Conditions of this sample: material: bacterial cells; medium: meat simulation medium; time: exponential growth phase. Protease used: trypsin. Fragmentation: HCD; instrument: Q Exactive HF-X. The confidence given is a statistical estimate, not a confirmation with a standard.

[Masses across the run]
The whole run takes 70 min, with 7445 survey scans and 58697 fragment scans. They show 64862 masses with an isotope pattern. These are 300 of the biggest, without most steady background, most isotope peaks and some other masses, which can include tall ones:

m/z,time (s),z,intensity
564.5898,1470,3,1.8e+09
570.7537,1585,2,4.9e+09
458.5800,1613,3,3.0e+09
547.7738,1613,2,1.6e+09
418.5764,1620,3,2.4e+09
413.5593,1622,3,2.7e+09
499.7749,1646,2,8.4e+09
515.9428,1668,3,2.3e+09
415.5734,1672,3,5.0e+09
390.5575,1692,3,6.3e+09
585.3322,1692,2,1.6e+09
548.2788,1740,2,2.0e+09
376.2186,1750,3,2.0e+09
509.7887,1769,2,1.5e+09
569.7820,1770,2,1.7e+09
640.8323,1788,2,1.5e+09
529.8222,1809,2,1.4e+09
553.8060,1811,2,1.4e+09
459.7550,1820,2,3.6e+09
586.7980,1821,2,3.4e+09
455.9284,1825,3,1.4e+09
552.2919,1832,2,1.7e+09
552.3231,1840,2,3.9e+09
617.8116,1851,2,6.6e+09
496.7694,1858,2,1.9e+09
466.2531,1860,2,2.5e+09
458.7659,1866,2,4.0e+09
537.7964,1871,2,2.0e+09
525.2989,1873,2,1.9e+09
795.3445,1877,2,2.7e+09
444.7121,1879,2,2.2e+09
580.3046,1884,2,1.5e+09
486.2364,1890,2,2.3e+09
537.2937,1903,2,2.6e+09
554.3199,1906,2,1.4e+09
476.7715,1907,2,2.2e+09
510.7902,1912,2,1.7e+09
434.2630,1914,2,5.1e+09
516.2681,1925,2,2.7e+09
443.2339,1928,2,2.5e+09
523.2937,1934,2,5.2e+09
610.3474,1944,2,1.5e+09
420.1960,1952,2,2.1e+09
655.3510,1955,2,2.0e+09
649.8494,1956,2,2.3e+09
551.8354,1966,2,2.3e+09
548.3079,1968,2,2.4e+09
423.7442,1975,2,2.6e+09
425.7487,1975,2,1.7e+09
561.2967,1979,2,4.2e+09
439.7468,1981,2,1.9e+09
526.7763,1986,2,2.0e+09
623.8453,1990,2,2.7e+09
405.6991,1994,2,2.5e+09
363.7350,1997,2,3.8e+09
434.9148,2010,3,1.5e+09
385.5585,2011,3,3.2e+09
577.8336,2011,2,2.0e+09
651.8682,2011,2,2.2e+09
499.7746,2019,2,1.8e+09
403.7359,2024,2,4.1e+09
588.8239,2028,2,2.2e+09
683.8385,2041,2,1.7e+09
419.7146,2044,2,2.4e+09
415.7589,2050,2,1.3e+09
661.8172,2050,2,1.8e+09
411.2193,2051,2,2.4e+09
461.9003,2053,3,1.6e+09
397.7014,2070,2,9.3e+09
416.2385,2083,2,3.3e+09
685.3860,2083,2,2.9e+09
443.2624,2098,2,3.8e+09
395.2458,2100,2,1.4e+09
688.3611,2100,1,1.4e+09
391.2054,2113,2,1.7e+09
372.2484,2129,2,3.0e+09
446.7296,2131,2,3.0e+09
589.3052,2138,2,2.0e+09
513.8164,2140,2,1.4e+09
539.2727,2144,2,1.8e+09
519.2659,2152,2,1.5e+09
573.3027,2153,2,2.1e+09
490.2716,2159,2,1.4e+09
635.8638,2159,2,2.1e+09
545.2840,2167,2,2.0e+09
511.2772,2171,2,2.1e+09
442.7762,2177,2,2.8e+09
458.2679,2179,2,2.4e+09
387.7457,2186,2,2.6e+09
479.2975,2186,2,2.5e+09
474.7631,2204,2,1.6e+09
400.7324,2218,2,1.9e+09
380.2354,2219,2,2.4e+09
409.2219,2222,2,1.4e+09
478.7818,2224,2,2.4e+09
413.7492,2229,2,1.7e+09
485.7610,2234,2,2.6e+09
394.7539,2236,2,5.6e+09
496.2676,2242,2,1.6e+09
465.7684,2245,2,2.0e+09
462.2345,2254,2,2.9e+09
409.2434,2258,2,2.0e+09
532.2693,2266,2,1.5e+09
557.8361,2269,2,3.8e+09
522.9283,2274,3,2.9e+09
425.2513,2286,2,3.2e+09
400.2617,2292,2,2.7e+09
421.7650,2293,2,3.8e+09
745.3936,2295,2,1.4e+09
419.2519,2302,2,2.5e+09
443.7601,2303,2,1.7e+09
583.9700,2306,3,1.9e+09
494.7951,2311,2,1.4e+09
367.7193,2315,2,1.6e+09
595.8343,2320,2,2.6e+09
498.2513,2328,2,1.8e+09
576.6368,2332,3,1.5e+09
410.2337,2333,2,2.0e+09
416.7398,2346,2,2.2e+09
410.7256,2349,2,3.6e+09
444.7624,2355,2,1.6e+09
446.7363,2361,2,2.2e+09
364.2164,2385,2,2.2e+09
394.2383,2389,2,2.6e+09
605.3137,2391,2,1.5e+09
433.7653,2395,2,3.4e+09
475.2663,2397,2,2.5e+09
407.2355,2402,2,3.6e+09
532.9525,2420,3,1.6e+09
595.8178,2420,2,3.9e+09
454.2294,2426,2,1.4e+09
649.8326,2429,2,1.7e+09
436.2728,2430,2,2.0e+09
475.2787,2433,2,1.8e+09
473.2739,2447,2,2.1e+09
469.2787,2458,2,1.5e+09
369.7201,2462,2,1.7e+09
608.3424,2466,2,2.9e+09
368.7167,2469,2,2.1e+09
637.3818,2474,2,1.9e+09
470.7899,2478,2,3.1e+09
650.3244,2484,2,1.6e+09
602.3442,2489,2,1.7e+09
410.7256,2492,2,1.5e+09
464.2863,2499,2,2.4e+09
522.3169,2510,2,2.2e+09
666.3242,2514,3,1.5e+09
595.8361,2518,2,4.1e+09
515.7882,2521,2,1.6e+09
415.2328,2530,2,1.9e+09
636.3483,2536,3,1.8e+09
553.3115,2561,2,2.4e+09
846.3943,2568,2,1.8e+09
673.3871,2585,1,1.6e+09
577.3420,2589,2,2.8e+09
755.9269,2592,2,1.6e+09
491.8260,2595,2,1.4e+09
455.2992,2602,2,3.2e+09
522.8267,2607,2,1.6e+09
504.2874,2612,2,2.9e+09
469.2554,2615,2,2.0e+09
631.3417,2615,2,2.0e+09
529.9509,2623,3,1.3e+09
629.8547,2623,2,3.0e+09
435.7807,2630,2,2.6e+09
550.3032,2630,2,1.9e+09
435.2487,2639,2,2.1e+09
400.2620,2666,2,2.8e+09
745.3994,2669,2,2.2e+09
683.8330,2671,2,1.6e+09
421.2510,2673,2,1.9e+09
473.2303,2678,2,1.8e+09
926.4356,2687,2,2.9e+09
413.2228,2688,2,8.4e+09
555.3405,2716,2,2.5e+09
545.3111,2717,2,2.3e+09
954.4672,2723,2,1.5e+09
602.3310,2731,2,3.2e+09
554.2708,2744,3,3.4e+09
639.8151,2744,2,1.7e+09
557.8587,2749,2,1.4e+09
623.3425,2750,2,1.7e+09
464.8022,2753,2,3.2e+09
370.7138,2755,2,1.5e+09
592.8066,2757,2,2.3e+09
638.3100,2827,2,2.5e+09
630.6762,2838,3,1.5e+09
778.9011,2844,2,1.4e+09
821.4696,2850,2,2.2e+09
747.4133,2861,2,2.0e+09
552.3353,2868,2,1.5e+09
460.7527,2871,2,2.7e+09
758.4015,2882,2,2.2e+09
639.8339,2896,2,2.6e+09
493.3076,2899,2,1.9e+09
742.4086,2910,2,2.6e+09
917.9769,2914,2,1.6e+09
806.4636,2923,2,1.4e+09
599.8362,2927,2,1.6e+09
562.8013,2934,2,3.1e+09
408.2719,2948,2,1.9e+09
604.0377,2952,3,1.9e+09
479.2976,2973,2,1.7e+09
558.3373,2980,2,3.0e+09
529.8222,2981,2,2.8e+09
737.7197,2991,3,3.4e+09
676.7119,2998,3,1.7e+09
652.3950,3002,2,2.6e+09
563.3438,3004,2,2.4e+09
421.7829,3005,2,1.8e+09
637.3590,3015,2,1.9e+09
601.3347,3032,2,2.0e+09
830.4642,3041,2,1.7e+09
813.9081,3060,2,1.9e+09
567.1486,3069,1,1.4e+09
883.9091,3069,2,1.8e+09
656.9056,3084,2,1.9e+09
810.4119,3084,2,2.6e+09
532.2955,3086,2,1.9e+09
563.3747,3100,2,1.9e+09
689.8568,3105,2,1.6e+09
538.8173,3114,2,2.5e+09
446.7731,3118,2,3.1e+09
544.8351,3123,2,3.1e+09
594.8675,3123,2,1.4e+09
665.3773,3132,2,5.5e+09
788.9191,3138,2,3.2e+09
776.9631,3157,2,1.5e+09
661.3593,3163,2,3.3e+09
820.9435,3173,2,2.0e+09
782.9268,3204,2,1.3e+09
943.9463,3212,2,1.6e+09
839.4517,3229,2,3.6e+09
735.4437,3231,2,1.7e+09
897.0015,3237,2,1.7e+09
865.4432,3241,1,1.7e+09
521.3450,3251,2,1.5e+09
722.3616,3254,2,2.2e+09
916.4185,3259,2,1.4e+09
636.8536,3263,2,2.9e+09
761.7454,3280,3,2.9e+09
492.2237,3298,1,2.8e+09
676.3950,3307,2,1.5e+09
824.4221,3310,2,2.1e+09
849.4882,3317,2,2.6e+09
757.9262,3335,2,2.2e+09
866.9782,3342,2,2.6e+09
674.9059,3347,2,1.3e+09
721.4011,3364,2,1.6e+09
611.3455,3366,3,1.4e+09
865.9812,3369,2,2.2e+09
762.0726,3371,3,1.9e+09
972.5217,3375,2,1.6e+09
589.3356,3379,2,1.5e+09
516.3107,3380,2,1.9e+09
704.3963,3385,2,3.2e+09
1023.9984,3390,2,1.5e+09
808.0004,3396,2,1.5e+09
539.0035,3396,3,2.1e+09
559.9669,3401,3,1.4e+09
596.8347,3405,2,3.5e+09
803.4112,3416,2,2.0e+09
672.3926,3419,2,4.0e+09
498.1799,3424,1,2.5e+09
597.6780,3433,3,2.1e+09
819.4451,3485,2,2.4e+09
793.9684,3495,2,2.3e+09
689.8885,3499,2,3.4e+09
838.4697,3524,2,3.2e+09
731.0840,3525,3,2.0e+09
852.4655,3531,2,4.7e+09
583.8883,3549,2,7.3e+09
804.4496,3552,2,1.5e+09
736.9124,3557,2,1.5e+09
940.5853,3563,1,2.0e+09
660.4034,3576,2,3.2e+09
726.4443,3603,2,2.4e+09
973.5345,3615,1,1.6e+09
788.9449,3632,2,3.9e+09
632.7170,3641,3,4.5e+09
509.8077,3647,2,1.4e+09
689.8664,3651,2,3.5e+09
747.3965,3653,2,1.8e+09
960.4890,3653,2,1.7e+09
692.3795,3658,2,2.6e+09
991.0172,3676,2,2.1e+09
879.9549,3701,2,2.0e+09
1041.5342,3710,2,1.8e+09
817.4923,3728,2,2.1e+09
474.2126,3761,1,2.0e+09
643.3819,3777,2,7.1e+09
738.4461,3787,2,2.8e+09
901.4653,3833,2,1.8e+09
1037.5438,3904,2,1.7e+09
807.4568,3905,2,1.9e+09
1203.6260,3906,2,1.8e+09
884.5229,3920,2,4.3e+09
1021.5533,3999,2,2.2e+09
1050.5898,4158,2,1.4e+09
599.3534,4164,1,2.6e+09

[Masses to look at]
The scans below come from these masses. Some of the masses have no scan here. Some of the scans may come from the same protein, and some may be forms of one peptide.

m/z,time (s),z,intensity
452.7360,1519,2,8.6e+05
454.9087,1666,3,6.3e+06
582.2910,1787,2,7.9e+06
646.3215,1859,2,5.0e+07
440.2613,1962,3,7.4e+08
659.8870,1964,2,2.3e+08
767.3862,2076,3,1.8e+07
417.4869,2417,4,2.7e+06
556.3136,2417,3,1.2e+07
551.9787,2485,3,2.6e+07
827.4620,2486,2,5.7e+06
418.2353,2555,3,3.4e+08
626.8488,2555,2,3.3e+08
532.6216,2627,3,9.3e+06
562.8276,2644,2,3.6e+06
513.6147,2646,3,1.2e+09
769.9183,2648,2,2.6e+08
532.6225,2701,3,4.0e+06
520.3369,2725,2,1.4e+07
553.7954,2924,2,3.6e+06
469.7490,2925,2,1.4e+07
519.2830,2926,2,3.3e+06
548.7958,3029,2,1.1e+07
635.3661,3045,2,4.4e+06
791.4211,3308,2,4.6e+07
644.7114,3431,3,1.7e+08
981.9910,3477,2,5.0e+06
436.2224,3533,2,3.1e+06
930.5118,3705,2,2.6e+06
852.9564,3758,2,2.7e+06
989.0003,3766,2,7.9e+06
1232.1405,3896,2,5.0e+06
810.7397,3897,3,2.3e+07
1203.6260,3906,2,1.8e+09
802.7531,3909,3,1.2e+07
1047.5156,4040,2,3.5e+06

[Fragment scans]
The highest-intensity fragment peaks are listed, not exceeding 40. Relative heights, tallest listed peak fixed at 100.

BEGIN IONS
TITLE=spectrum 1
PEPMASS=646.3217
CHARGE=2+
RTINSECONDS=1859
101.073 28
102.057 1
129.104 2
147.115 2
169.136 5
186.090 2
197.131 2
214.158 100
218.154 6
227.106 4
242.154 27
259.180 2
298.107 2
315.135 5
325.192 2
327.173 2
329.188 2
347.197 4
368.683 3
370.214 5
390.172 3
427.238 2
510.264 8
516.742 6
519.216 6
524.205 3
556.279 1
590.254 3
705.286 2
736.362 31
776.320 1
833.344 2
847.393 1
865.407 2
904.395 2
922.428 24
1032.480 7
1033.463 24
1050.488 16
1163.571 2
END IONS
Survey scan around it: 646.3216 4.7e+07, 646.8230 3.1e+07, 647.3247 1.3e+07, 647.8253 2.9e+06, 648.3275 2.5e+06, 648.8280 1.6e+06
Fragment annotation: 101.073 -> a1 | 102.057 -> immonium E | 129.104 -> y1-18 | 147.115 -> y1 | 186.090 -> internal QG | 214.158 -> a2 | 218.154 -> y2 | 227.106 -> internal EP | 242.154 -> b2 | 315.135 -> internal QGE | 329.188 -> y3-18 | 347.197 -> y3 | 368.683 -> y6^2+ | 370.214 -> b3 | 390.172 -> internal PEY | 427.238 -> b4 | 510.264 -> y4 | 516.742 -> y9-18^2+ | 519.216 -> internal EPEY | 556.279 -> b5 | 590.254 -> internal PEYEA | 736.362 -> y6 | 847.393 -> y7-18 | 865.407 -> y7 | 922.428 -> y8 | 1032.480 -> y9-18 | 1033.463 -> y9-17 | 1050.488 -> y9 | 1163.571 -> y10
Proposed sequence: [+57.0215]-ALQGEPEYEAK 80% or anything else 20%
Source protein: Elongation factor Tu (tuf, A0A1D2KGU1), if the peptide is right

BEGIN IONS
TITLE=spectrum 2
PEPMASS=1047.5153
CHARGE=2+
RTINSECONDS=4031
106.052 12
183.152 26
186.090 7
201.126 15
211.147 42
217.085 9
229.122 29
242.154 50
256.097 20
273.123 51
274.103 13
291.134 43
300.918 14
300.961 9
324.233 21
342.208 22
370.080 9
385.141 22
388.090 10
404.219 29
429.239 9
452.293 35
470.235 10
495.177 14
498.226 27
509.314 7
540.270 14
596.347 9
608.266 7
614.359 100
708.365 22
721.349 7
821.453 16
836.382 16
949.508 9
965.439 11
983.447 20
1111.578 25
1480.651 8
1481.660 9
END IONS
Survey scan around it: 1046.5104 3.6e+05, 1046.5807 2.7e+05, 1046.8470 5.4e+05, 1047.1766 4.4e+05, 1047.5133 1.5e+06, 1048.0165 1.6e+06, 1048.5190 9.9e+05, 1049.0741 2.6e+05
Fragment annotation: 106.052 -> y1 | 183.152 -> internal IP-28 | 186.090 -> internal QG | 201.126 -> a2 | 211.147 -> internal IP | 217.085 -> internal SE | 229.122 -> b2 | 242.154 -> internal IQ | 273.123 -> y3-18 | 274.103 -> y3-17 | 291.134 -> y3 | 324.233 -> internal IPI | 342.208 -> b3 | 385.141 -> internal PGDD | 404.219 -> y4 | 429.239 -> b4 | 452.293 -> internal PIIQ | 495.177 -> internal SEYD | 498.226 -> internal PGDDI | 509.314 -> internal PIIQG | 540.270 -> b5-18 | 596.347 -> y6-18 | 614.359 -> y6 | 721.349 -> b6 | 836.382 -> b7 | 965.439 -> b8-18 | 983.447 -> b8 | 1111.578 -> y11 | 1480.651 -> b13 | 1481.660 -> b13 isotope
Proposed sequence: DLLSEYDFPGDDIPIIQGS 99%
Source protein: Elongation factor Tu (tuf, A0A1D2KGU1)

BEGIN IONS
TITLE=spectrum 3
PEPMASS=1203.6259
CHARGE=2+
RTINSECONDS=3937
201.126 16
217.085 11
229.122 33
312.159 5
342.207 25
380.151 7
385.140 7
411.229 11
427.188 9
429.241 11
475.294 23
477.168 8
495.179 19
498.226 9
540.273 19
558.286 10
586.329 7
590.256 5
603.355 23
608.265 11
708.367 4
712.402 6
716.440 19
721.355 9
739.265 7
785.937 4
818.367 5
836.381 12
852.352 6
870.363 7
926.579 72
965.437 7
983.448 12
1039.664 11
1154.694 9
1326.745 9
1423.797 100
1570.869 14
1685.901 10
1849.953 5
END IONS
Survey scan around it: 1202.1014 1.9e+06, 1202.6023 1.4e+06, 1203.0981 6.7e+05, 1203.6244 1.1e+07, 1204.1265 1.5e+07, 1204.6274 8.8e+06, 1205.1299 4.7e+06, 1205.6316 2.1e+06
Against scan 2, this peptide measures about 312.22 Da heavier. Shared peaks include that scan's b2, b3, b4, b6, b7 and b8. Moved by the same mass: that scan's y3 to 603.355 (y6 here), y4 to 716.440 (y7 here), y6 to 926.579 (y9 here), y11 to 1423.797 (y14 here).
Fragment annotation: 201.126 -> a2 | 217.085 -> internal SE | 229.122 -> b2 | 342.207 -> b3 | 380.151 -> internal SEY | 385.140 -> internal PGDD | 411.229 -> b4-18 | 429.241 -> b4 | 475.294 -> y5 | 495.179 -> internal SEYD | 498.226 -> internal PGDDI | 540.273 -> b5-18 | 558.286 -> b5 | 586.329 -> y6-17 | 603.355 -> y6 | 712.402 -> y14^2+ | 716.440 -> y7 | 721.355 -> b6 | 785.937 -> y15^2+ | 818.367 -> b7-18 | 836.381 -> b7 | 926.579 -> y9 | 965.437 -> b8-18 | 983.448 -> b8 | 1039.664 -> y10 | 1154.694 -> y11 | 1326.745 -> y13 | 1423.797 -> y14 | 1570.869 -> y15 | 1685.901 -> y16
Proposed sequence: DLLSEYDFPGDDIPIIQGSALK 99%
Source protein: Elongation factor Tu (tuf, A0A1D2KGU1)

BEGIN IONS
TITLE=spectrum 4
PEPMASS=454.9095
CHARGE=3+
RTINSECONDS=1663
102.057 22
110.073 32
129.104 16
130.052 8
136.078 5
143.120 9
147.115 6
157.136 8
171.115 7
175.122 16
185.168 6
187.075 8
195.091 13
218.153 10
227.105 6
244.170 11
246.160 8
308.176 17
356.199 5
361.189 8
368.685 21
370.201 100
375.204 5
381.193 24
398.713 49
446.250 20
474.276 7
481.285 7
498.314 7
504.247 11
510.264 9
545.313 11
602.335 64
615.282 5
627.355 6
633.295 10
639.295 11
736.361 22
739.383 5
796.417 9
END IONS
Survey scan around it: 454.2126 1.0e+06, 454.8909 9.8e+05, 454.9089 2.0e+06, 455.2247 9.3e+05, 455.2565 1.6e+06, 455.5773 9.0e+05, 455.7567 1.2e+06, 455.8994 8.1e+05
Fragment annotation: no assignments
Proposed sequence: none found

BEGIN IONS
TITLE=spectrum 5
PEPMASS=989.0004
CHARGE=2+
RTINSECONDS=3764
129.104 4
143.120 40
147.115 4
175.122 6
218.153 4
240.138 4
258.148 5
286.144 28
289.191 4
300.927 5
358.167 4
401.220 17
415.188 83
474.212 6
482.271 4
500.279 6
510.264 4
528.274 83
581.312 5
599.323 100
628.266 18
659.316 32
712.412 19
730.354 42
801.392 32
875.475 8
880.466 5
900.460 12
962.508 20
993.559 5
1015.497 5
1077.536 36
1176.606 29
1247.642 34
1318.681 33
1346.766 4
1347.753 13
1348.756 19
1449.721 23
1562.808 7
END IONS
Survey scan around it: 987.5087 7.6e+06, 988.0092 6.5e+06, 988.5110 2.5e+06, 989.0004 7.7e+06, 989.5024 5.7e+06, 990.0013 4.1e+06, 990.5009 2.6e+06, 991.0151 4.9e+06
Fragment annotation: 143.120 -> a1 | 175.122 -> y1 | 258.148 -> a2 | 286.144 -> b2 | 358.167 -> internal DEL | 401.220 -> y3 | 415.188 -> b3 | 500.279 -> a4 | 510.264 -> b4-18 | 528.274 -> b4 | 581.312 -> y5-18 | 599.323 -> y5 | 659.316 -> b5 | 712.412 -> y6 | 730.354 -> b6 | 801.392 -> b7 | 875.475 -> y7 | 900.460 -> b8 | 962.508 -> y8 | 1015.497 -> b9 | 1077.536 -> y9 | 1176.606 -> y10 | 1247.642 -> y11 | 1318.681 -> y12 | 1449.721 -> y13 | 1562.808 -> y14
Proposed sequence: [+57.0215]-IDELMAAVDSYIPTPER 75% or anything else 25%
Source protein: Elongation factor Tu (tuf, A0A1D2KGU1), if the peptide is right

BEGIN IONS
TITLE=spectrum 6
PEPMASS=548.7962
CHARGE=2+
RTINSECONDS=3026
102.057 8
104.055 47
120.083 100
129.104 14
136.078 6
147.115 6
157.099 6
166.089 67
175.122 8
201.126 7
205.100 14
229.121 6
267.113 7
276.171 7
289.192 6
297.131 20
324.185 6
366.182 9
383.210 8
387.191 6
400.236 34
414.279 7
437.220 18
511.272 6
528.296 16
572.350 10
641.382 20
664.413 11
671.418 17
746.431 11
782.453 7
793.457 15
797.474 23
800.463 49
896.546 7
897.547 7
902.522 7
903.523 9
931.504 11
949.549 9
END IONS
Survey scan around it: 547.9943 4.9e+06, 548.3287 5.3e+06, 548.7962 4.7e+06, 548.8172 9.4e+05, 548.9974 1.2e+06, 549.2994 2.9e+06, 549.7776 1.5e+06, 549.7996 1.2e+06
Fragment annotation: 102.057 -> immonium E | 104.055 -> immonium M | 120.083 -> immonium F | 129.104 -> internal GV-28 | 157.099 -> internal GV | 166.089 -> y1 | 201.126 -> internal VT | 229.121 -> internal VE | 297.131 -> y2 | 387.191 -> internal TGVE | 414.279 -> b4 | 572.350 -> b6 | 671.418 -> b7 | 782.453 -> b8-18 | 800.463 -> b8 | 931.504 -> b9
Proposed sequence: KSVVTGVEMF 99%
Source protein: Elongation factor Tu (tuf, A0A1D2KGU1)

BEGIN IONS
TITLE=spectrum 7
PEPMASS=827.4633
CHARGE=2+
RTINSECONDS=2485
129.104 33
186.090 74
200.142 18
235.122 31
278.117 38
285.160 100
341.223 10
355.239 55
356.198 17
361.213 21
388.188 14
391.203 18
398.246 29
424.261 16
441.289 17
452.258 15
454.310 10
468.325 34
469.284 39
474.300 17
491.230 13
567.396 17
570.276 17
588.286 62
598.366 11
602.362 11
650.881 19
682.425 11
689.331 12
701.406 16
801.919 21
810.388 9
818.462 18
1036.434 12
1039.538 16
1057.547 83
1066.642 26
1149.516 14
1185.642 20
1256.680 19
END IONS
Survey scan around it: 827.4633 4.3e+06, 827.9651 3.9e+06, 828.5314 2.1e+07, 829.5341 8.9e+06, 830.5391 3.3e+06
Fragment annotation: 186.090 -> b2 | 200.142 -> internal AK | 235.122 -> internal PH | 285.160 -> b3 | 341.223 -> internal QVL | 398.246 -> b4 | 441.289 -> a5 | 452.258 -> b5-17 | 469.284 -> b5 | 491.230 -> y4 | 570.276 -> y5-18 | 588.286 -> y5 | 650.881 -> b13^2+ | 689.331 -> y6 | 701.406 -> b14^2+ | 818.462 -> precursor-18^2+ | 1039.538 -> y10-18 | 1057.547 -> y10 | 1066.642 -> b11 | 1185.642 -> y11 | 1256.680 -> y12
Proposed sequence: GQVLAKPGTITPHTSF 99%
Source protein: Elongation factor Tu (tuf, A0A1D2KGU1)

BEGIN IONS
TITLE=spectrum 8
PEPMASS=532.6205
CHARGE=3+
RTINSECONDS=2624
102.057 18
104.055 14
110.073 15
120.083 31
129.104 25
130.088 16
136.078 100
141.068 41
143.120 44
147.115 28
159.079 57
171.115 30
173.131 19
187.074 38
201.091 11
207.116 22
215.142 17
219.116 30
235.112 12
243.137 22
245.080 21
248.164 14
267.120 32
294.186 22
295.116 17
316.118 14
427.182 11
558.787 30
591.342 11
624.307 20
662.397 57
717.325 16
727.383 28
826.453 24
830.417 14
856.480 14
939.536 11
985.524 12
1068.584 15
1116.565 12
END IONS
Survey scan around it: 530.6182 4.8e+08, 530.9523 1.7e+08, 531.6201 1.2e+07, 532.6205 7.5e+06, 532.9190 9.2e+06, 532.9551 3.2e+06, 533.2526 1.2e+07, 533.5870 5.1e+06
Fragment annotation: 102.057 -> immonium E | 110.073 -> immonium H | 129.104 -> y1-18 | 130.088 -> y1-17 | 143.120 -> a2 | 147.115 -> y1 | 171.115 -> b2 | 248.164 -> y2 | 316.118 -> internal ADE | 591.342 -> y10^2+ | 727.383 -> y6 | 826.453 -> y7 | 939.536 -> y8 | 1068.584 -> y9
Proposed sequence: VADEIEIVGIH[+57.0215]DTK 65% or VADEIEIVGIHD[+57.0215]TK 5% or anything else 30%
Positional isomers that this scan does not fully resolve.
Source protein: Elongation factor Tu (tuf, A0A1D2KGU1), if the peptide is right

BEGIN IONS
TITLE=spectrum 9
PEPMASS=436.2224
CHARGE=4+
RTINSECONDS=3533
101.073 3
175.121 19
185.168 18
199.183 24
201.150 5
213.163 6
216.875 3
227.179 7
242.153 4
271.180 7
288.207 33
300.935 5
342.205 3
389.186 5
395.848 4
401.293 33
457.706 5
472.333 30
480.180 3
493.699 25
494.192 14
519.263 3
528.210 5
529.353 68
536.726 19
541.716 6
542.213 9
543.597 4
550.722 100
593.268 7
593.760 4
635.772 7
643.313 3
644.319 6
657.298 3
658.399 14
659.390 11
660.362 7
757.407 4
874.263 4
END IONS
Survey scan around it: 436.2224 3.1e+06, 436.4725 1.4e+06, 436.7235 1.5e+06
Fragment annotation: 175.121 -> y1 | 199.183 -> a2 | 201.150 -> y3^2+ | 227.179 -> b2 | 242.153 -> internal IGA | 271.180 -> y2-17 | 288.207 -> y2 | 342.205 -> b3 | 401.293 -> y3 | 472.333 -> y4 | 519.263 -> y10^2+ | 529.353 -> y5
Proposed sequence: LLDYAEAGDNIGALLR with a calcium ion in place of two protons (+37.947 Da); the site is not settled 90%
Source protein: Elongation factor Tu (tuf, A0A1D2KGU1)

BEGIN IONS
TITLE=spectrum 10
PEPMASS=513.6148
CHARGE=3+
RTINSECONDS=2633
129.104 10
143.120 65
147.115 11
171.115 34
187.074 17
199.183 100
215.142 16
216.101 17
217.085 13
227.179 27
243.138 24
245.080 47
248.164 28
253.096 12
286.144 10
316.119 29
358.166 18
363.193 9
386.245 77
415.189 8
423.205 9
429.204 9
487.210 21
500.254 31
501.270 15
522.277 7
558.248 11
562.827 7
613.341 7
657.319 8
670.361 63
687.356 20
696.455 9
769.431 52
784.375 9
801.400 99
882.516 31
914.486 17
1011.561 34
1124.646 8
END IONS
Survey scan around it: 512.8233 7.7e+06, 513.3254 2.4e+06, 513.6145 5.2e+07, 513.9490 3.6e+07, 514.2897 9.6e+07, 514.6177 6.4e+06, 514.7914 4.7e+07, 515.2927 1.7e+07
Fragment annotation: 129.104 -> y1-18 | 143.120 -> a2 | 147.115 -> y1 | 171.115 -> b2 | 248.164 -> y2 | 286.144 -> b3 | 316.119 -> internal ADE | 358.166 -> internal DEI | 363.193 -> y3 | 415.189 -> b4 | 423.205 -> internal GIHD | 429.204 -> internal ADEI | 487.210 -> internal DEIE | 500.254 -> y4 | 562.827 -> y10^2+ | 613.341 -> y5 | 657.319 -> b6 | 670.361 -> y6 | 769.431 -> y7 | 882.516 -> y8 | 1011.561 -> y9 | 1124.646 -> y10
Proposed sequence: VADEIEIVGIHDTK 99%
Source protein: Elongation factor Tu (tuf, A0A1D2KGU1)
Probably mixed in: IINWDPAAK, 2+, precursor 514.29. Ions: 227.179 -> b2 | 386.245 -> y4 | 687.356 -> y6 | 801.400 -> y7 | 914.486 -> y8

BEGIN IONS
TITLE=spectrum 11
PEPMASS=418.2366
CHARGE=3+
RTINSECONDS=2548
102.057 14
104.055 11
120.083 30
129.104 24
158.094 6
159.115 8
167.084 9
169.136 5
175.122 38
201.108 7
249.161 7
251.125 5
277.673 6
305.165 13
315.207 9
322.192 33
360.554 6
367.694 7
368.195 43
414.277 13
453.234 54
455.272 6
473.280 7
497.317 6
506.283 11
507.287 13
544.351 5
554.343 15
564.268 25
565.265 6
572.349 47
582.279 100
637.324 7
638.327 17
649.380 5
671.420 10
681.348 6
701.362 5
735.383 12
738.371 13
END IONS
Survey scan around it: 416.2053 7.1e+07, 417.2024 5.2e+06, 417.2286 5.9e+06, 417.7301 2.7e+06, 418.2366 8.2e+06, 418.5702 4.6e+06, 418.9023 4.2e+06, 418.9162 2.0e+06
Against scan 6, this peptide measures about 156.11 Da heavier. The peaks in common include that scan's b4, b6 and b7. Moved by the same mass: that scan's y1 to 322.192 (y2 here), y2 to 453.234 (y3 here).
Fragment annotation: 102.057 -> immonium E | 104.055 -> immonium M | 120.083 -> immonium F | 158.094 -> y1-17 | 175.122 -> y1 | 249.161 -> b5-18^2+ | 277.673 -> b6-18^2+ | 305.165 -> y2-17 | 315.207 -> b3 | 322.192 -> y2 | 414.277 -> b4 | 453.234 -> y3 | 497.317 -> b5-18 | 544.351 -> a6 | 554.343 -> b6-18 | 564.268 -> y4-18 | 572.349 -> b6 | 582.279 -> y4 | 671.420 -> b7 | 681.348 -> y5 | 738.371 -> y6
Proposed sequence: KSVVTGVEMFR 99%
Source protein: Elongation factor Tu (tuf, A0A1D2KGU1)

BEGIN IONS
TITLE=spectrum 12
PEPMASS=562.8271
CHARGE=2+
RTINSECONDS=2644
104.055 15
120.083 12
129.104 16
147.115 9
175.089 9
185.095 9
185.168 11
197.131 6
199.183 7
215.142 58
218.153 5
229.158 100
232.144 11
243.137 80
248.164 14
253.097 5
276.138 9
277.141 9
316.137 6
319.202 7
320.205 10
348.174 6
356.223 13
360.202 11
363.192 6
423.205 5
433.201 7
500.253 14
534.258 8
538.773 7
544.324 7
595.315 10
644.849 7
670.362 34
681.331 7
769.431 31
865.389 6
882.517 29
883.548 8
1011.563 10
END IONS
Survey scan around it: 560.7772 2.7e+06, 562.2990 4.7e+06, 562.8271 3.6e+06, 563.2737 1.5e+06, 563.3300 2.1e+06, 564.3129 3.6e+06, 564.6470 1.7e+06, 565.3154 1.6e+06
Compared with scan 10, this peptide measures about 414.18 Da lighter. The two peak together, so the shorter may have broken off the longer in the ion source. Shared peaks include that scan's y1, y2, y3, y4, y6, y7, y8 and y9. Moved by the same mass: that scan's b6 to 243.137 (b2 here).
Fragment annotation: 129.104 -> y1-18 | 147.115 -> y1 | 215.142 -> a2 | 243.137 -> b2 | 248.164 -> y2 | 253.097 -> internal HD | 356.223 -> b3 | 363.192 -> y3 | 423.205 -> internal GIHD | 500.253 -> y4 | 670.362 -> y6 | 769.431 -> y7 | 882.517 -> y8 | 1011.563 -> y9
Proposed sequence: IEIVGIHDTK 99%
Source protein: Elongation factor Tu (tuf, A0A1D2KGU1)

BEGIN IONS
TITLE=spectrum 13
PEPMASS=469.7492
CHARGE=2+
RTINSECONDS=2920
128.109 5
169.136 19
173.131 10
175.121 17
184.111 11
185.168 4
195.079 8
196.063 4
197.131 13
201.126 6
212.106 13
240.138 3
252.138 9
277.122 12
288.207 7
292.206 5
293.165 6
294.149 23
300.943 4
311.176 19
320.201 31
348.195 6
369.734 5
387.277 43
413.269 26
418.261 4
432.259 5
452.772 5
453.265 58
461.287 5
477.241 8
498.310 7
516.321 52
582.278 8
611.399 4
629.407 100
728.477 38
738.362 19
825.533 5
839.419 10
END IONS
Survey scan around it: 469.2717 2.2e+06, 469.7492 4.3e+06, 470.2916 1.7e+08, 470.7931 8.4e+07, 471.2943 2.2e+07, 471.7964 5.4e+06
Fragment annotation: 173.131 -> a2 | 175.121 -> y1 | 201.126 -> b2 | 240.138 -> b3-18 | 582.278 -> y4 | 839.419 -> y7
Proposed sequence: VTGVEMFR 70% or anything else 30%
Source protein: Elongation factor Tu (tuf, A0A1D2KGU1), if the peptide is right

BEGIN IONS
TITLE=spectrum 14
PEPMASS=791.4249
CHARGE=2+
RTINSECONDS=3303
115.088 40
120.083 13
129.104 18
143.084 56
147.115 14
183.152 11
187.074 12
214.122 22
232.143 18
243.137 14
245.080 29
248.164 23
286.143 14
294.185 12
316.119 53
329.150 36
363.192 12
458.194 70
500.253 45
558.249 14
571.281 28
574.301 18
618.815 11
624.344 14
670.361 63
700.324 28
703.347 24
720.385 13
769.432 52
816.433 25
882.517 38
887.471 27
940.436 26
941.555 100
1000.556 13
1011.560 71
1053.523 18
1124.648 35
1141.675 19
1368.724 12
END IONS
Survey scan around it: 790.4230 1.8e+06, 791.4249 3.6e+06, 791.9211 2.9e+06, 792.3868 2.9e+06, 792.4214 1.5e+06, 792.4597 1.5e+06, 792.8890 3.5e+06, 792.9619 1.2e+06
Compared with scan 10, the neutral mass is about 43.01 Da heavier. Shared peaks include that scan's y2, y3, y4, y6, y7, y8, y9 and y10. Shifted by that mass: that scan's b2 to 214.122, b3 to 329.150, b4 to 458.194, b6 to 700.324.
Fragment annotation: 115.088 -> a1 | 129.104 -> y1-18 | 143.084 -> b1 | 147.115 -> y1 | 187.074 -> internal AD | 214.122 -> b2 | 243.137 -> internal EI | 245.080 -> internal DE | 248.164 -> y2 | 316.119 -> internal ADE | 329.150 -> b3 | 363.192 -> y3 | 458.194 -> b4 | 500.253 -> y4 | 571.281 -> b5 | 670.361 -> y6 | 700.324 -> b6 | 720.385 -> y13^2+ | 769.432 -> y7 | 882.517 -> y8 | 1011.560 -> y9 | 1124.648 -> y10 | 1368.724 -> y12
Proposed sequence: [+43.0058]-VADEIEIVGIHDTK 90%
Source protein: Elongation factor Tu (tuf, A0A1D2KGU1)

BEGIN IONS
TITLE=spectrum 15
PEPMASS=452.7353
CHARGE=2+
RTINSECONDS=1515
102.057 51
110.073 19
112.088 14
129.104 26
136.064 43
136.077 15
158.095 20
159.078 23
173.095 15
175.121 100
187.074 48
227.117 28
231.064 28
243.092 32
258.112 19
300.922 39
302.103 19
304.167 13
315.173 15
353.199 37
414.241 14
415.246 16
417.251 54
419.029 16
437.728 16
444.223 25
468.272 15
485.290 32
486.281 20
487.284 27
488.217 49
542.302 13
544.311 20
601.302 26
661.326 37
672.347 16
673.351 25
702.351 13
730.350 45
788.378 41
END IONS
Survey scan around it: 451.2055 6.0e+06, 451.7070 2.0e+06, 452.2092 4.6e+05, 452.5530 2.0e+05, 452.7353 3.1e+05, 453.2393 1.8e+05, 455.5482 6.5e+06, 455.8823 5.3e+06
Fragment annotation: 102.057 -> immonium E | 112.088 -> immonium R-17 | 158.095 -> y1-17 | 175.121 -> y1 | 227.117 -> b2-17 | 304.167 -> y2 | 417.251 -> y3 | 444.223 -> precursor-17^2+ | 488.217 -> b4 | 601.302 -> b5 | 661.326 -> y5 | 702.351 -> a6 | 730.350 -> b6
Proposed sequence: SREDIER 95%
Source protein: Elongation factor Tu (tuf, A0A1D2KGU1)

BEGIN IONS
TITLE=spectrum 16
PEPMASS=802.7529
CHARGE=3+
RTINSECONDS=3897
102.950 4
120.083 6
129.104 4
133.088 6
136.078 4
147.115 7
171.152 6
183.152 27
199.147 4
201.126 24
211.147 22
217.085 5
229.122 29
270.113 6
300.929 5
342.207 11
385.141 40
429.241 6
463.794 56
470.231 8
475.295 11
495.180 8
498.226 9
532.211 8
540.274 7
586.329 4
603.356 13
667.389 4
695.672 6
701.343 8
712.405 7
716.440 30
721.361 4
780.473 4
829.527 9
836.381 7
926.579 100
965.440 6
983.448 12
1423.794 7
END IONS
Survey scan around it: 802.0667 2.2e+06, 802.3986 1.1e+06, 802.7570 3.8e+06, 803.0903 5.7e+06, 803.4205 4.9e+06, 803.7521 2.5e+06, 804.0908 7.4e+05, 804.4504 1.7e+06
The same neutral mass as scan 3, at another charge. Shared peaks include that scan's b7, b8, y5, y6, y7, y9, y14 and y14^2+.
Fragment annotation: 120.083 -> immonium F | 129.104 -> y1-18 | 136.078 -> immonium Y | 147.115 -> y1 | 183.152 -> internal IP-28 | 201.126 -> a2 | 211.147 -> internal IP | 217.085 -> internal SE | 229.122 -> b2 | 270.113 -> internal PGD | 342.207 -> b3 | 385.141 -> internal PGDD | 429.241 -> b4 | 463.794 -> y9^2+ | 475.295 -> y5 | 495.180 -> internal SEYD | 498.226 -> internal PGDDI | 540.274 -> b5-18 | 586.329 -> y6-17 | 603.356 -> y6 | 712.405 -> y14^2+ | 716.440 -> y7 | 829.527 -> y8 | 836.381 -> b7 | 926.579 -> y9 | 965.440 -> b8-18 | 983.448 -> b8 | 1423.794 -> y14
Proposed sequence: DLLSEYDFPGDDIPIIQGSALK 99%
Source protein: Elongation factor Tu (tuf, A0A1D2KGU1)

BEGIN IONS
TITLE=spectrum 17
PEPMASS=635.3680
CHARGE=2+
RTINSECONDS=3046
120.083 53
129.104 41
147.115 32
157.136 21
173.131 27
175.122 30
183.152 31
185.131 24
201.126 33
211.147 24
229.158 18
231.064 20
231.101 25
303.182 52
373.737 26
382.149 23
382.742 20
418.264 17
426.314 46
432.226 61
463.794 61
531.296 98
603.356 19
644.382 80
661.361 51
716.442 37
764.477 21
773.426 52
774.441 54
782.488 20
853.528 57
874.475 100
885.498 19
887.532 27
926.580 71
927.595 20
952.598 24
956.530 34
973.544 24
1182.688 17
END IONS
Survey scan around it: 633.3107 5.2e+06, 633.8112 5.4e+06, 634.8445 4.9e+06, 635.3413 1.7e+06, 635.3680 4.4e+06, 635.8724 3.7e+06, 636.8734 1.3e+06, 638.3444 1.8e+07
Relative to scan 16, the neutral mass is about 1136.52 Da lighter. Recurring here: that scan's y1, y6, y7, y9 and y9^2+.
Fragment annotation: 129.104 -> y1-18 | 147.115 -> y1 | 231.064 -> b2 | 463.794 -> y9^2+ | 603.356 -> y6 | 716.442 -> y7 | 926.580 -> y9
Proposed sequence: DDIPIIQGSALK 99%
Source protein: Elongation factor Tu (tuf, A0A1D2KGU1)

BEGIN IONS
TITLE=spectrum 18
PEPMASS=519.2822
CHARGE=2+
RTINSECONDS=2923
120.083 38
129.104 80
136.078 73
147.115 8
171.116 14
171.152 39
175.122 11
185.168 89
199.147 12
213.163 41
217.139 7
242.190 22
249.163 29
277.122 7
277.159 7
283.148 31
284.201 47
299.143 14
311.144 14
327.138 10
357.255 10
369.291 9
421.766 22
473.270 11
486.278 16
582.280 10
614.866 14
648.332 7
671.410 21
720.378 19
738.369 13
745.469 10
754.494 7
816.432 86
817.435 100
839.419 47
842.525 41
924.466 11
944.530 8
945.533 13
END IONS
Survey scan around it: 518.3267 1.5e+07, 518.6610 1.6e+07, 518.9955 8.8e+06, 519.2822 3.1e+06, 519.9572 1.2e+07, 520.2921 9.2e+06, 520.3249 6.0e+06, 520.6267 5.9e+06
Compared with scan 11, the neutral mass is about 215.14 Da lighter. Recurring here: that scan's y1, y4 and y6.
Fragment annotation: 120.083 -> immonium F | 171.152 -> a2 | 175.122 -> y1 | 199.147 -> b2 | 582.280 -> y4 | 738.369 -> y6 | 839.419 -> y7
Proposed sequence: VVTGVEMFR 75% or anything else 25%
Source protein: Elongation factor Tu (tuf, A0A1D2KGU1), if the peptide is right

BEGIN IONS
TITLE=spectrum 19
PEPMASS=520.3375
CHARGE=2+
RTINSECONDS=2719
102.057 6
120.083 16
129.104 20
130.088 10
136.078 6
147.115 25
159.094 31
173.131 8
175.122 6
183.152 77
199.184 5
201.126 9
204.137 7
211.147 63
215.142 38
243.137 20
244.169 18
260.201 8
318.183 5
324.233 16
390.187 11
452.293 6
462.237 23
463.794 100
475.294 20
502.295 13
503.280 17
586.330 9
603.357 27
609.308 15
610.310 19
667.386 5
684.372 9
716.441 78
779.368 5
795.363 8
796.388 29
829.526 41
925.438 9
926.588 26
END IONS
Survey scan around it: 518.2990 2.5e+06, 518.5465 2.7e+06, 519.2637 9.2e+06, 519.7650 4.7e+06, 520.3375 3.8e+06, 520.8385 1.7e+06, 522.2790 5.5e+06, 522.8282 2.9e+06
Compared with scan 17, the neutral mass is about 230.06 Da lighter. The peaks in common include scan 17's y1, y6, y7, y9 and y9^2+.
Fragment annotation: 129.104 -> y1-18 | 130.088 -> y1-17 | 147.115 -> y1 | 183.152 -> a2 | 211.147 -> b2 | 260.201 -> y2 | 324.233 -> b3 | 452.293 -> internal PIIQ | 463.794 -> y9^2+ | 475.294 -> y5 | 586.330 -> y6-17 | 603.357 -> y6 | 716.441 -> y7 | 829.526 -> y8 | 926.588 -> y9
Proposed sequence: IPIIQGSALK 99%
Source protein: Elongation factor Tu (tuf, A0A1D2KGU1)

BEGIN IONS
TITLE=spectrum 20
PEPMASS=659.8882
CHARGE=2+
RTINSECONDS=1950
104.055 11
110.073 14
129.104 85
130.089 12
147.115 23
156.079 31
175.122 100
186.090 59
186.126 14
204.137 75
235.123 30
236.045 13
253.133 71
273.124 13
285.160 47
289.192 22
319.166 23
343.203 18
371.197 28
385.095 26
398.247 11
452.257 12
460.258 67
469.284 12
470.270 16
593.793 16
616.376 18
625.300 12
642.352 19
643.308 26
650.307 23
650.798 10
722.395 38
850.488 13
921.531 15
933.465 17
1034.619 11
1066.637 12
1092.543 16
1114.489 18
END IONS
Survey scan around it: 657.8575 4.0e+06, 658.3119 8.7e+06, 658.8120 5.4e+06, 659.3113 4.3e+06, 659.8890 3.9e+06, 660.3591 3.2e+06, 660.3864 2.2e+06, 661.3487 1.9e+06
Relative to scan 7, this peptide measures about 335.15 Da lighter. Recurring here: that scan's b2, b3, b4, b5 and b11. Moved by the same mass: that scan's y4 to 156.079 (y1 here), y5 to 253.133 (y2 here), y10 to 722.395 (y7 here), y11 to 850.488 (y8 here), y12 to 921.531 (y9 here).
Fragment annotation: 110.073 -> immonium H | 156.079 -> y1 | 186.090 -> b2 | 235.123 -> y2-18 | 253.133 -> y2 | 285.160 -> b3 | 398.247 -> b4 | 452.257 -> b5-17 | 469.284 -> b5 | 470.270 -> internal PGTIT | 722.395 -> y7 | 850.488 -> y8 | 921.531 -> y9 | 1034.619 -> y10 | 1066.637 -> b11
Proposed sequence: GQVLAKPGTITPH 99%
Source protein: Elongation factor Tu (tuf, A0A1D2KGU1)

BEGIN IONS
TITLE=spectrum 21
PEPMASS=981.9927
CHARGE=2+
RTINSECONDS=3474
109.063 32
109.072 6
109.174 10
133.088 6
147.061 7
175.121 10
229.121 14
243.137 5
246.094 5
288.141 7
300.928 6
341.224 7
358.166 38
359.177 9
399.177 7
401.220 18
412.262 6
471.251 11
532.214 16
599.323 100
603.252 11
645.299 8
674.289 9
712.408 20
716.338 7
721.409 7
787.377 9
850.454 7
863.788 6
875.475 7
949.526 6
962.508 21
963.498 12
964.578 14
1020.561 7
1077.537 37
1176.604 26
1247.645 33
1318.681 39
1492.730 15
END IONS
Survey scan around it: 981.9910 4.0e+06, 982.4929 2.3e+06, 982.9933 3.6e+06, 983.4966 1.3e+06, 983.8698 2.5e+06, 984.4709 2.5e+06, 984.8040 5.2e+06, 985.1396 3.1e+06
Fragment annotation: no assignments
Proposed sequence: unknown

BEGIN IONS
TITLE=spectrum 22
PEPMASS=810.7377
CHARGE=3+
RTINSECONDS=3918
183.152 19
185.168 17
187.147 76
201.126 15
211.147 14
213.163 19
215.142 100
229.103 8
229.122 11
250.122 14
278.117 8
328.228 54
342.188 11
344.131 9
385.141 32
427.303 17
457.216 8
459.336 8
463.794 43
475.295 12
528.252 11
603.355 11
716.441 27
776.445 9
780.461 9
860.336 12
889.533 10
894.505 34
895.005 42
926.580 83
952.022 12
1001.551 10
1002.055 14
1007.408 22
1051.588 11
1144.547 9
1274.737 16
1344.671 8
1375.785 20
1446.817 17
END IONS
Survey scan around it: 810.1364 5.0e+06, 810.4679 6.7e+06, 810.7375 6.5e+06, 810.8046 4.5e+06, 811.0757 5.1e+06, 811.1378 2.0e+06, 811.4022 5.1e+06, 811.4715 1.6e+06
Fragment annotation: 201.126 -> a2 | 229.122 -> b2 | 385.141 -> internal PGDD | 463.794 -> y9^2+ | 475.295 -> y5 | 603.355 -> y6 | 716.441 -> y7 | 860.336 -> b7 | 926.580 -> y9 | 1007.408 -> b8
Proposed sequence: DLLSEYDFPGDDIPIIQGSALK and an aluminium ion in place of three protons (+23.958 Da), position not fixed by the fragments 40% or anything else 60%
Source protein: Elongation factor Tu (tuf, A0A1D2KGU1), if the peptide is right

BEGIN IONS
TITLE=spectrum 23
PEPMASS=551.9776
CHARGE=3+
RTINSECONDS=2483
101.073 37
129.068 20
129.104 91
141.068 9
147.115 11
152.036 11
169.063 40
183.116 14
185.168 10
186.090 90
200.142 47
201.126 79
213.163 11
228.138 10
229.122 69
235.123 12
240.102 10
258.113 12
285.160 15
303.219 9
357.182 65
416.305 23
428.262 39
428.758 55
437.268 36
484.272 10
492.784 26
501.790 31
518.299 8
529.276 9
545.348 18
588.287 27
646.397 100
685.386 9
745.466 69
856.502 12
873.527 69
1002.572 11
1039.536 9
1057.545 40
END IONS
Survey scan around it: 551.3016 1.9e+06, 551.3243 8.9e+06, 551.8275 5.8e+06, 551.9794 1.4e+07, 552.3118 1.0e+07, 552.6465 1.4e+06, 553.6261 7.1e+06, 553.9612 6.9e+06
Same neutral mass as scan 7, in a different charge state and at about the same time. Shared peaks include scan 7's b2, b3, y5 and y10.
Fragment annotation: 101.073 -> immonium Q | 169.063 -> b2-17 | 186.090 -> b2 | 285.160 -> b3 | 529.276 -> y10^2+ | 588.287 -> y5 | 685.386 -> y13^2+ | 1039.536 -> y10-18 | 1057.545 -> y10
Proposed sequence: GQVLAKPGTITPHTSF 75% or anything else 25%
Source protein: Elongation factor Tu (tuf, A0A1D2KGU1), if the peptide is right

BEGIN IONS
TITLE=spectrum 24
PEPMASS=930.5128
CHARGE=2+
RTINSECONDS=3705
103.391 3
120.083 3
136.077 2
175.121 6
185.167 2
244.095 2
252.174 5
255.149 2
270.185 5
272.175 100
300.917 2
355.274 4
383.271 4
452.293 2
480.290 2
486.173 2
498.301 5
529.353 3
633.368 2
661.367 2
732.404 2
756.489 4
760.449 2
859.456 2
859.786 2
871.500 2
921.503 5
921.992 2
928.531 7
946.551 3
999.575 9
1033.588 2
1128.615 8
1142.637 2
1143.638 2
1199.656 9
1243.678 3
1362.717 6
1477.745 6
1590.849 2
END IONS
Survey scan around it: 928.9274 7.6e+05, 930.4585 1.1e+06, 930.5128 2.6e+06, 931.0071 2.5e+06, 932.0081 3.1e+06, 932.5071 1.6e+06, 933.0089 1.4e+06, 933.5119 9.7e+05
Fragment annotation: 136.077 -> immonium Y | 175.121 -> y1 | 244.095 -> internal AGD | 252.174 -> b2-18 | 270.185 -> b2 | 355.274 -> a3 | 383.271 -> b3 | 480.290 -> b4-18 | 498.301 -> b4 | 529.353 -> y5 | 633.368 -> a5 | 661.367 -> b5 | 732.404 -> b6 | 756.489 -> y7 | 871.500 -> y8 | 921.503 -> precursor-18^2+ | 921.992 -> precursor-17^2+ | 928.531 -> y9 | 999.575 -> y10 | 1128.615 -> y11 | 1199.656 -> y12 | 1362.717 -> y13 | 1477.745 -> y14 | 1590.849 -> y15
Proposed sequence: K[+27.9949]LLDYAEAGDNIGALLR 60% or [+27.9949]-KLLDYAEAGDNIGALLR 30%
Positional isomers that this scan does not fully resolve.
Source protein: Elongation factor Tu (tuf, A0A1D2KGU1)

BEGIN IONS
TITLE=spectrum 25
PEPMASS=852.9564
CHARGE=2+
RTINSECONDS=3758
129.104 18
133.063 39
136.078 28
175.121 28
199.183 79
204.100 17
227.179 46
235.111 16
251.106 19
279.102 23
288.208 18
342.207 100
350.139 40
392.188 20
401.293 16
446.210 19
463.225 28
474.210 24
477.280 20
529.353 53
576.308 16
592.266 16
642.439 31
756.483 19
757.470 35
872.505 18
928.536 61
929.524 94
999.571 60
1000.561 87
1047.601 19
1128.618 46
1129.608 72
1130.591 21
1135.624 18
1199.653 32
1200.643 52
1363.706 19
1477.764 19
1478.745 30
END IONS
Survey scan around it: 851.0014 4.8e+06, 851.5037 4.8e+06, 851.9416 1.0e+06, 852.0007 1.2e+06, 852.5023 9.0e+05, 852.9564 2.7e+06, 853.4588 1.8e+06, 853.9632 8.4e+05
Relative to scan 9, this peptide measures about 36.96 Da lighter. Recurring here: that scan's b2, b3, y1, y2, y3 and y5.
Fragment annotation: 136.078 -> immonium Y | 175.121 -> y1 | 199.183 -> a2 | 227.179 -> b2 | 235.111 -> internal YA | 251.106 -> internal DY-28 | 279.102 -> internal DY | 288.208 -> y2 | 342.207 -> b3 | 350.139 -> internal DYA | 392.188 -> internal LDY | 401.293 -> y3 | 463.225 -> internal LDYA | 529.353 -> y5 | 576.308 -> b5 | 642.439 -> y6 | 757.470 -> y7 | 929.524 -> y9 | 1000.561 -> y10 | 1129.608 -> y11 | 1200.643 -> y12 | 1363.706 -> y13 | 1478.745 -> y14
Proposed sequence: LLDYAEAGDN[+0.9840]IGALLR 95%
Source protein: Elongation factor Tu (tuf, A0A1D2KGU1)

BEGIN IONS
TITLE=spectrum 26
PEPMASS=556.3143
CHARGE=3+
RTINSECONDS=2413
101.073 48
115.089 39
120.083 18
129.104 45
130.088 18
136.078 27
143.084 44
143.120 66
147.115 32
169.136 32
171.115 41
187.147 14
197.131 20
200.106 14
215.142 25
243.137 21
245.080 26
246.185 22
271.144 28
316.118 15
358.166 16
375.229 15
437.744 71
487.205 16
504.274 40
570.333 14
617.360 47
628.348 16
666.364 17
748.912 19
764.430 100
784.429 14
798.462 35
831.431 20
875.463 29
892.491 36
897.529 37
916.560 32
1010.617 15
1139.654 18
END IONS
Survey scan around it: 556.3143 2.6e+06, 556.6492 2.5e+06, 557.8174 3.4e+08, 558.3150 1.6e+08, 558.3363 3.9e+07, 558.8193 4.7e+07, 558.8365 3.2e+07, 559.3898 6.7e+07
Compared with scan 10, this peptide measures about 128.10 Da heavier. The peaks in common include that scan's b2 and y1. Moved by the same mass: that scan's y4 to 628.348 (y5 here), y6 to 798.462 (y7 here), y7 to 897.529 (y8 here), y8 to 1010.617 (y9 here), y9 to 1139.654 (y10 here).
Fragment annotation: 129.104 -> y1-18 | 130.088 -> y1-17 | 143.120 -> a2 | 147.115 -> y1 | 171.115 -> b2 | 316.118 -> internal ADE | 358.166 -> internal DEI | 570.333 -> y10^2+ | 628.348 -> y5 | 748.912 -> y13^2+ | 784.429 -> y14^2+ | 798.462 -> y7 | 897.529 -> y8 | 1010.617 -> y9 | 1139.654 -> y10
Proposed sequence: VADEIEIVGIHDTKK 99%
Source protein: Elongation factor Tu (tuf, A0A1D2KGU1)

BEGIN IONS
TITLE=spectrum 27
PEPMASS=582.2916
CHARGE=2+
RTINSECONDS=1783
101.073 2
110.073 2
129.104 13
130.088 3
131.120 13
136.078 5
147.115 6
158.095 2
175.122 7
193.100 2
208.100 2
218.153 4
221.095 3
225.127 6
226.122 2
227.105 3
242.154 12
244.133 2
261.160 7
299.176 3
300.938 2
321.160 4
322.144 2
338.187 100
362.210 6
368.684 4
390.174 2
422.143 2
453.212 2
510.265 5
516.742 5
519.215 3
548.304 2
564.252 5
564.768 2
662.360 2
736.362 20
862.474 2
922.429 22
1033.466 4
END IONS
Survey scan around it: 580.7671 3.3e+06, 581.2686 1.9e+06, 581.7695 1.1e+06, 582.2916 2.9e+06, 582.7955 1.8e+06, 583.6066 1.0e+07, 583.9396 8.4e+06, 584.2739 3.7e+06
Fragment annotation: 101.073 -> immonium Q | 129.104 -> y1-18 | 130.088 -> y1-17 | 136.078 -> immonium Y | 147.115 -> y1 | 218.153 -> y2 | 225.127 -> b2-17 | 242.154 -> b2 | 299.176 -> b3 | 368.684 -> y6^2+ | 390.174 -> internal PEY | 510.265 -> y4 | 516.742 -> y9-18^2+ | 519.215 -> internal EPEY | 736.362 -> y6 | 922.429 -> y8 | 1033.466 -> y9-17
Proposed sequence: LQGEPEYEAK 99%
Source protein: Elongation factor Tu (tuf, A0A1D2KGU1)

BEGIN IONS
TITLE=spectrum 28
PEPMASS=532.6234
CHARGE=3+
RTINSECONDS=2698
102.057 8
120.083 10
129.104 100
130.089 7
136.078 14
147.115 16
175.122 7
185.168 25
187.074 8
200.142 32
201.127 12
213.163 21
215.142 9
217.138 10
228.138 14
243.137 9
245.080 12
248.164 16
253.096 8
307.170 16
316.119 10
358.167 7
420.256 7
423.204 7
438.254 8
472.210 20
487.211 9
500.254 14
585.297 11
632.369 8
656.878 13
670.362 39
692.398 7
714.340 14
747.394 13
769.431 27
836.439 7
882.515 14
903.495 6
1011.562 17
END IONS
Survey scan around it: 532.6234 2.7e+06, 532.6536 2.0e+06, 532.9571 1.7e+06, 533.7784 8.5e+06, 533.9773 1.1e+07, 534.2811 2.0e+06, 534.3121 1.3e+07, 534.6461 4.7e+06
Compared with scan 10, the neutral mass is about 57.03 Da heavier. Shared peaks include that scan's y1, y2, y4, y6, y7, y8 and y9. Moved by the same mass: that scan's b2 to 228.138, b4 to 472.210, b6 to 714.340.
Fragment annotation: 102.057 -> immonium E | 129.104 -> a1 | 130.089 -> y1-17 | 147.115 -> y1 | 185.168 -> internal IV-28 | 187.074 -> internal AD | 200.142 -> a2 | 213.163 -> internal IV | 215.142 -> internal EI-28 | 228.138 -> b2 | 243.137 -> internal EI | 245.080 -> internal DE | 248.164 -> y2 | 253.096 -> internal HD | 307.170 -> y5^2+ | 316.119 -> internal ADE | 358.167 -> internal DEI | 423.204 -> internal GIHD | 472.210 -> b4 | 487.211 -> internal DEIE | 500.254 -> y4 | 585.297 -> b5 | 670.362 -> y6 | 714.340 -> b6 | 769.431 -> y7 | 882.515 -> y8 | 1011.562 -> y9
Proposed sequence: [+57.0215]-VADEIEIVGIHDTK 75% or anything else 25%
Source protein: Elongation factor Tu (tuf, A0A1D2KGU1), if the peptide is right

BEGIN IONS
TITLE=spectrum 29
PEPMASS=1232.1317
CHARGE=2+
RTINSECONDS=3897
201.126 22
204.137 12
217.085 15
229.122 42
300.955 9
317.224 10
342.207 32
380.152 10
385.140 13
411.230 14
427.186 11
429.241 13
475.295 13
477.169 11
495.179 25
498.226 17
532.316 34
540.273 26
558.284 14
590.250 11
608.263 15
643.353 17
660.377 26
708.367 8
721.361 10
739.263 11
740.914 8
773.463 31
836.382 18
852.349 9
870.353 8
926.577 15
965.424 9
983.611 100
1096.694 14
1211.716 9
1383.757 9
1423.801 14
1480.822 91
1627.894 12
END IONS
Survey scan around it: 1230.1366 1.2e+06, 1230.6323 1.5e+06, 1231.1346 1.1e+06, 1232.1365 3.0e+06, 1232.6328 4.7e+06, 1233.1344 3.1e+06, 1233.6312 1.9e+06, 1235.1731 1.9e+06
Fragment annotation: no assignments
Proposed sequence: unassigned

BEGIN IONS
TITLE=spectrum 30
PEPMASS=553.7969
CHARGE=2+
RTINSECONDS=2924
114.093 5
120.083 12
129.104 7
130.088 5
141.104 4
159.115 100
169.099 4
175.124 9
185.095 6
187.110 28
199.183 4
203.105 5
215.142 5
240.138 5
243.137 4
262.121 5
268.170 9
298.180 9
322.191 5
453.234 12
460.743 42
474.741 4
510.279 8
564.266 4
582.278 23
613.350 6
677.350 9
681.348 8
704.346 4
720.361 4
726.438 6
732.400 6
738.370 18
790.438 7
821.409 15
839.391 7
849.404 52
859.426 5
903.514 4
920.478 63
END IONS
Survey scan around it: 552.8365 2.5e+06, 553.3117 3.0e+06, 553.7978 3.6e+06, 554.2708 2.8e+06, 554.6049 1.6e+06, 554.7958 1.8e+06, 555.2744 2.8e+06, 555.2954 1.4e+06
Against scan 11, this peptide measures about 146.11 Da lighter. Recurring here: that scan's y1, y2, y3, y4, y5 and y6.
Fragment annotation: 120.083 -> immonium F | 159.115 -> a2 | 169.099 -> b2-18 | 175.124 -> y1 | 187.110 -> b2 | 240.138 -> internal VT[-18.0106]G | 268.170 -> b3-18 | 322.191 -> y2 | 453.234 -> y3 | 460.743 -> y8^2+ | 510.279 -> y9^2+ | 564.266 -> y4-18 | 582.278 -> y4 | 681.348 -> y5 | 720.361 -> y6-18 | 738.370 -> y6 | 821.409 -> y7 | 920.478 -> y8
Proposed sequence: SVVT[-18.0106]GVEMFR 90%
Source protein: Elongation factor Tu (tuf, A0A1D2KGU1)

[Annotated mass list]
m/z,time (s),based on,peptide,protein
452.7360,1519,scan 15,SREDIER,tuf
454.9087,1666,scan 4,no label,-
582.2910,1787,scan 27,LQGEPEYEAK,tuf
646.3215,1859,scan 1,[+57.0215]-ALQGEPEYEAK (uncertain),"tuf, if the peptide is right"
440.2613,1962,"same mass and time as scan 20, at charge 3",GQVLAKPGTITPH,tuf
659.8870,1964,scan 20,GQVLAKPGTITPH,tuf
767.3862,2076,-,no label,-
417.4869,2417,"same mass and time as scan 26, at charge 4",VADEIEIVGIHDTKK,tuf
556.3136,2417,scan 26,VADEIEIVGIHDTKK,tuf
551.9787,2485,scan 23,GQVLAKPGTITPHTSF (uncertain),"tuf, if the peptide is right"
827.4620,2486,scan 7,GQVLAKPGTITPHTSF,tuf
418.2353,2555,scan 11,KSVVTGVEMFR,tuf
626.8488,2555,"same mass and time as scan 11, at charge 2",KSVVTGVEMFR,tuf
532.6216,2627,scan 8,VADEIEIVGIH[+57.0215]DTK (uncertain),"tuf, if the peptide is right"
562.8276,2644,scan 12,IEIVGIHDTK,tuf
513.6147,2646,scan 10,VADEIEIVGIHDTK,tuf
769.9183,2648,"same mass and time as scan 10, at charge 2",VADEIEIVGIHDTK,tuf
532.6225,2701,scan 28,[+57.0215]-VADEIEIVGIHDTK (uncertain),"tuf, if the peptide is right"
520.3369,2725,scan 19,IPIIQGSALK,tuf
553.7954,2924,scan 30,SVVT[-18.0106]GVEMFR,tuf
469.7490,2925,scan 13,VTGVEMFR (uncertain),"tuf, if the peptide is right"
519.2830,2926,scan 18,VVTGVEMFR (uncertain),"tuf, if the peptide is right"
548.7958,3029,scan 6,KSVVTGVEMF,tuf
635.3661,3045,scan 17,DDIPIIQGSALK,tuf
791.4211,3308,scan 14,[+43.0058]-VADEIEIVGIHDTK,tuf
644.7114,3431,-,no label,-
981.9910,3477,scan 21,no label,-
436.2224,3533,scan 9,"LLDYAEAGDNIGALLR and a calcium ion in place of two protons (+37.947 Da), position not fixed by the fragments",tuf
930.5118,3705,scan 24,K[+27.9949]LLDYAEAGDNIGALLR (site uncertain),tuf
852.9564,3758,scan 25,LLDYAEAGDN[+0.9840]IGALLR,tuf
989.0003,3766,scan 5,[+57.0215]-IDELMAAVDSYIPTPER (uncertain),"tuf, if the peptide is right"
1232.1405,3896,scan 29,no label,-
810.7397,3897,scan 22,"DLLSEYDFPGDDIPIIQGSALK, carrying an aluminium ion in place of three protons (+23.958 Da) at an undetermined site (only a guess)","tuf, if the peptide is right"
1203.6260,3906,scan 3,DLLSEYDFPGDDIPIIQGSALK,tuf
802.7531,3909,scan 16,DLLSEYDFPGDDIPIIQGSALK,tuf
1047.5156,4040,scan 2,DLLSEYDFPGDDIPIIQGS,tuf

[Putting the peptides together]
- Scans 2, 3, 6, 7, 9, 10, 11, 12, 14, 15, 16, 17, 19, 20, 24, 25, 26, 27 and 30: 16 peptides of Elongation factor Tu (tuf, A0A1D2KGU1). These scans cover residues 156-177, 179-188, 239-280 and 283-305 of its 394 residues. Scans 1, 5, 8, 13, 18, 22, 23 and 28 may belong here too.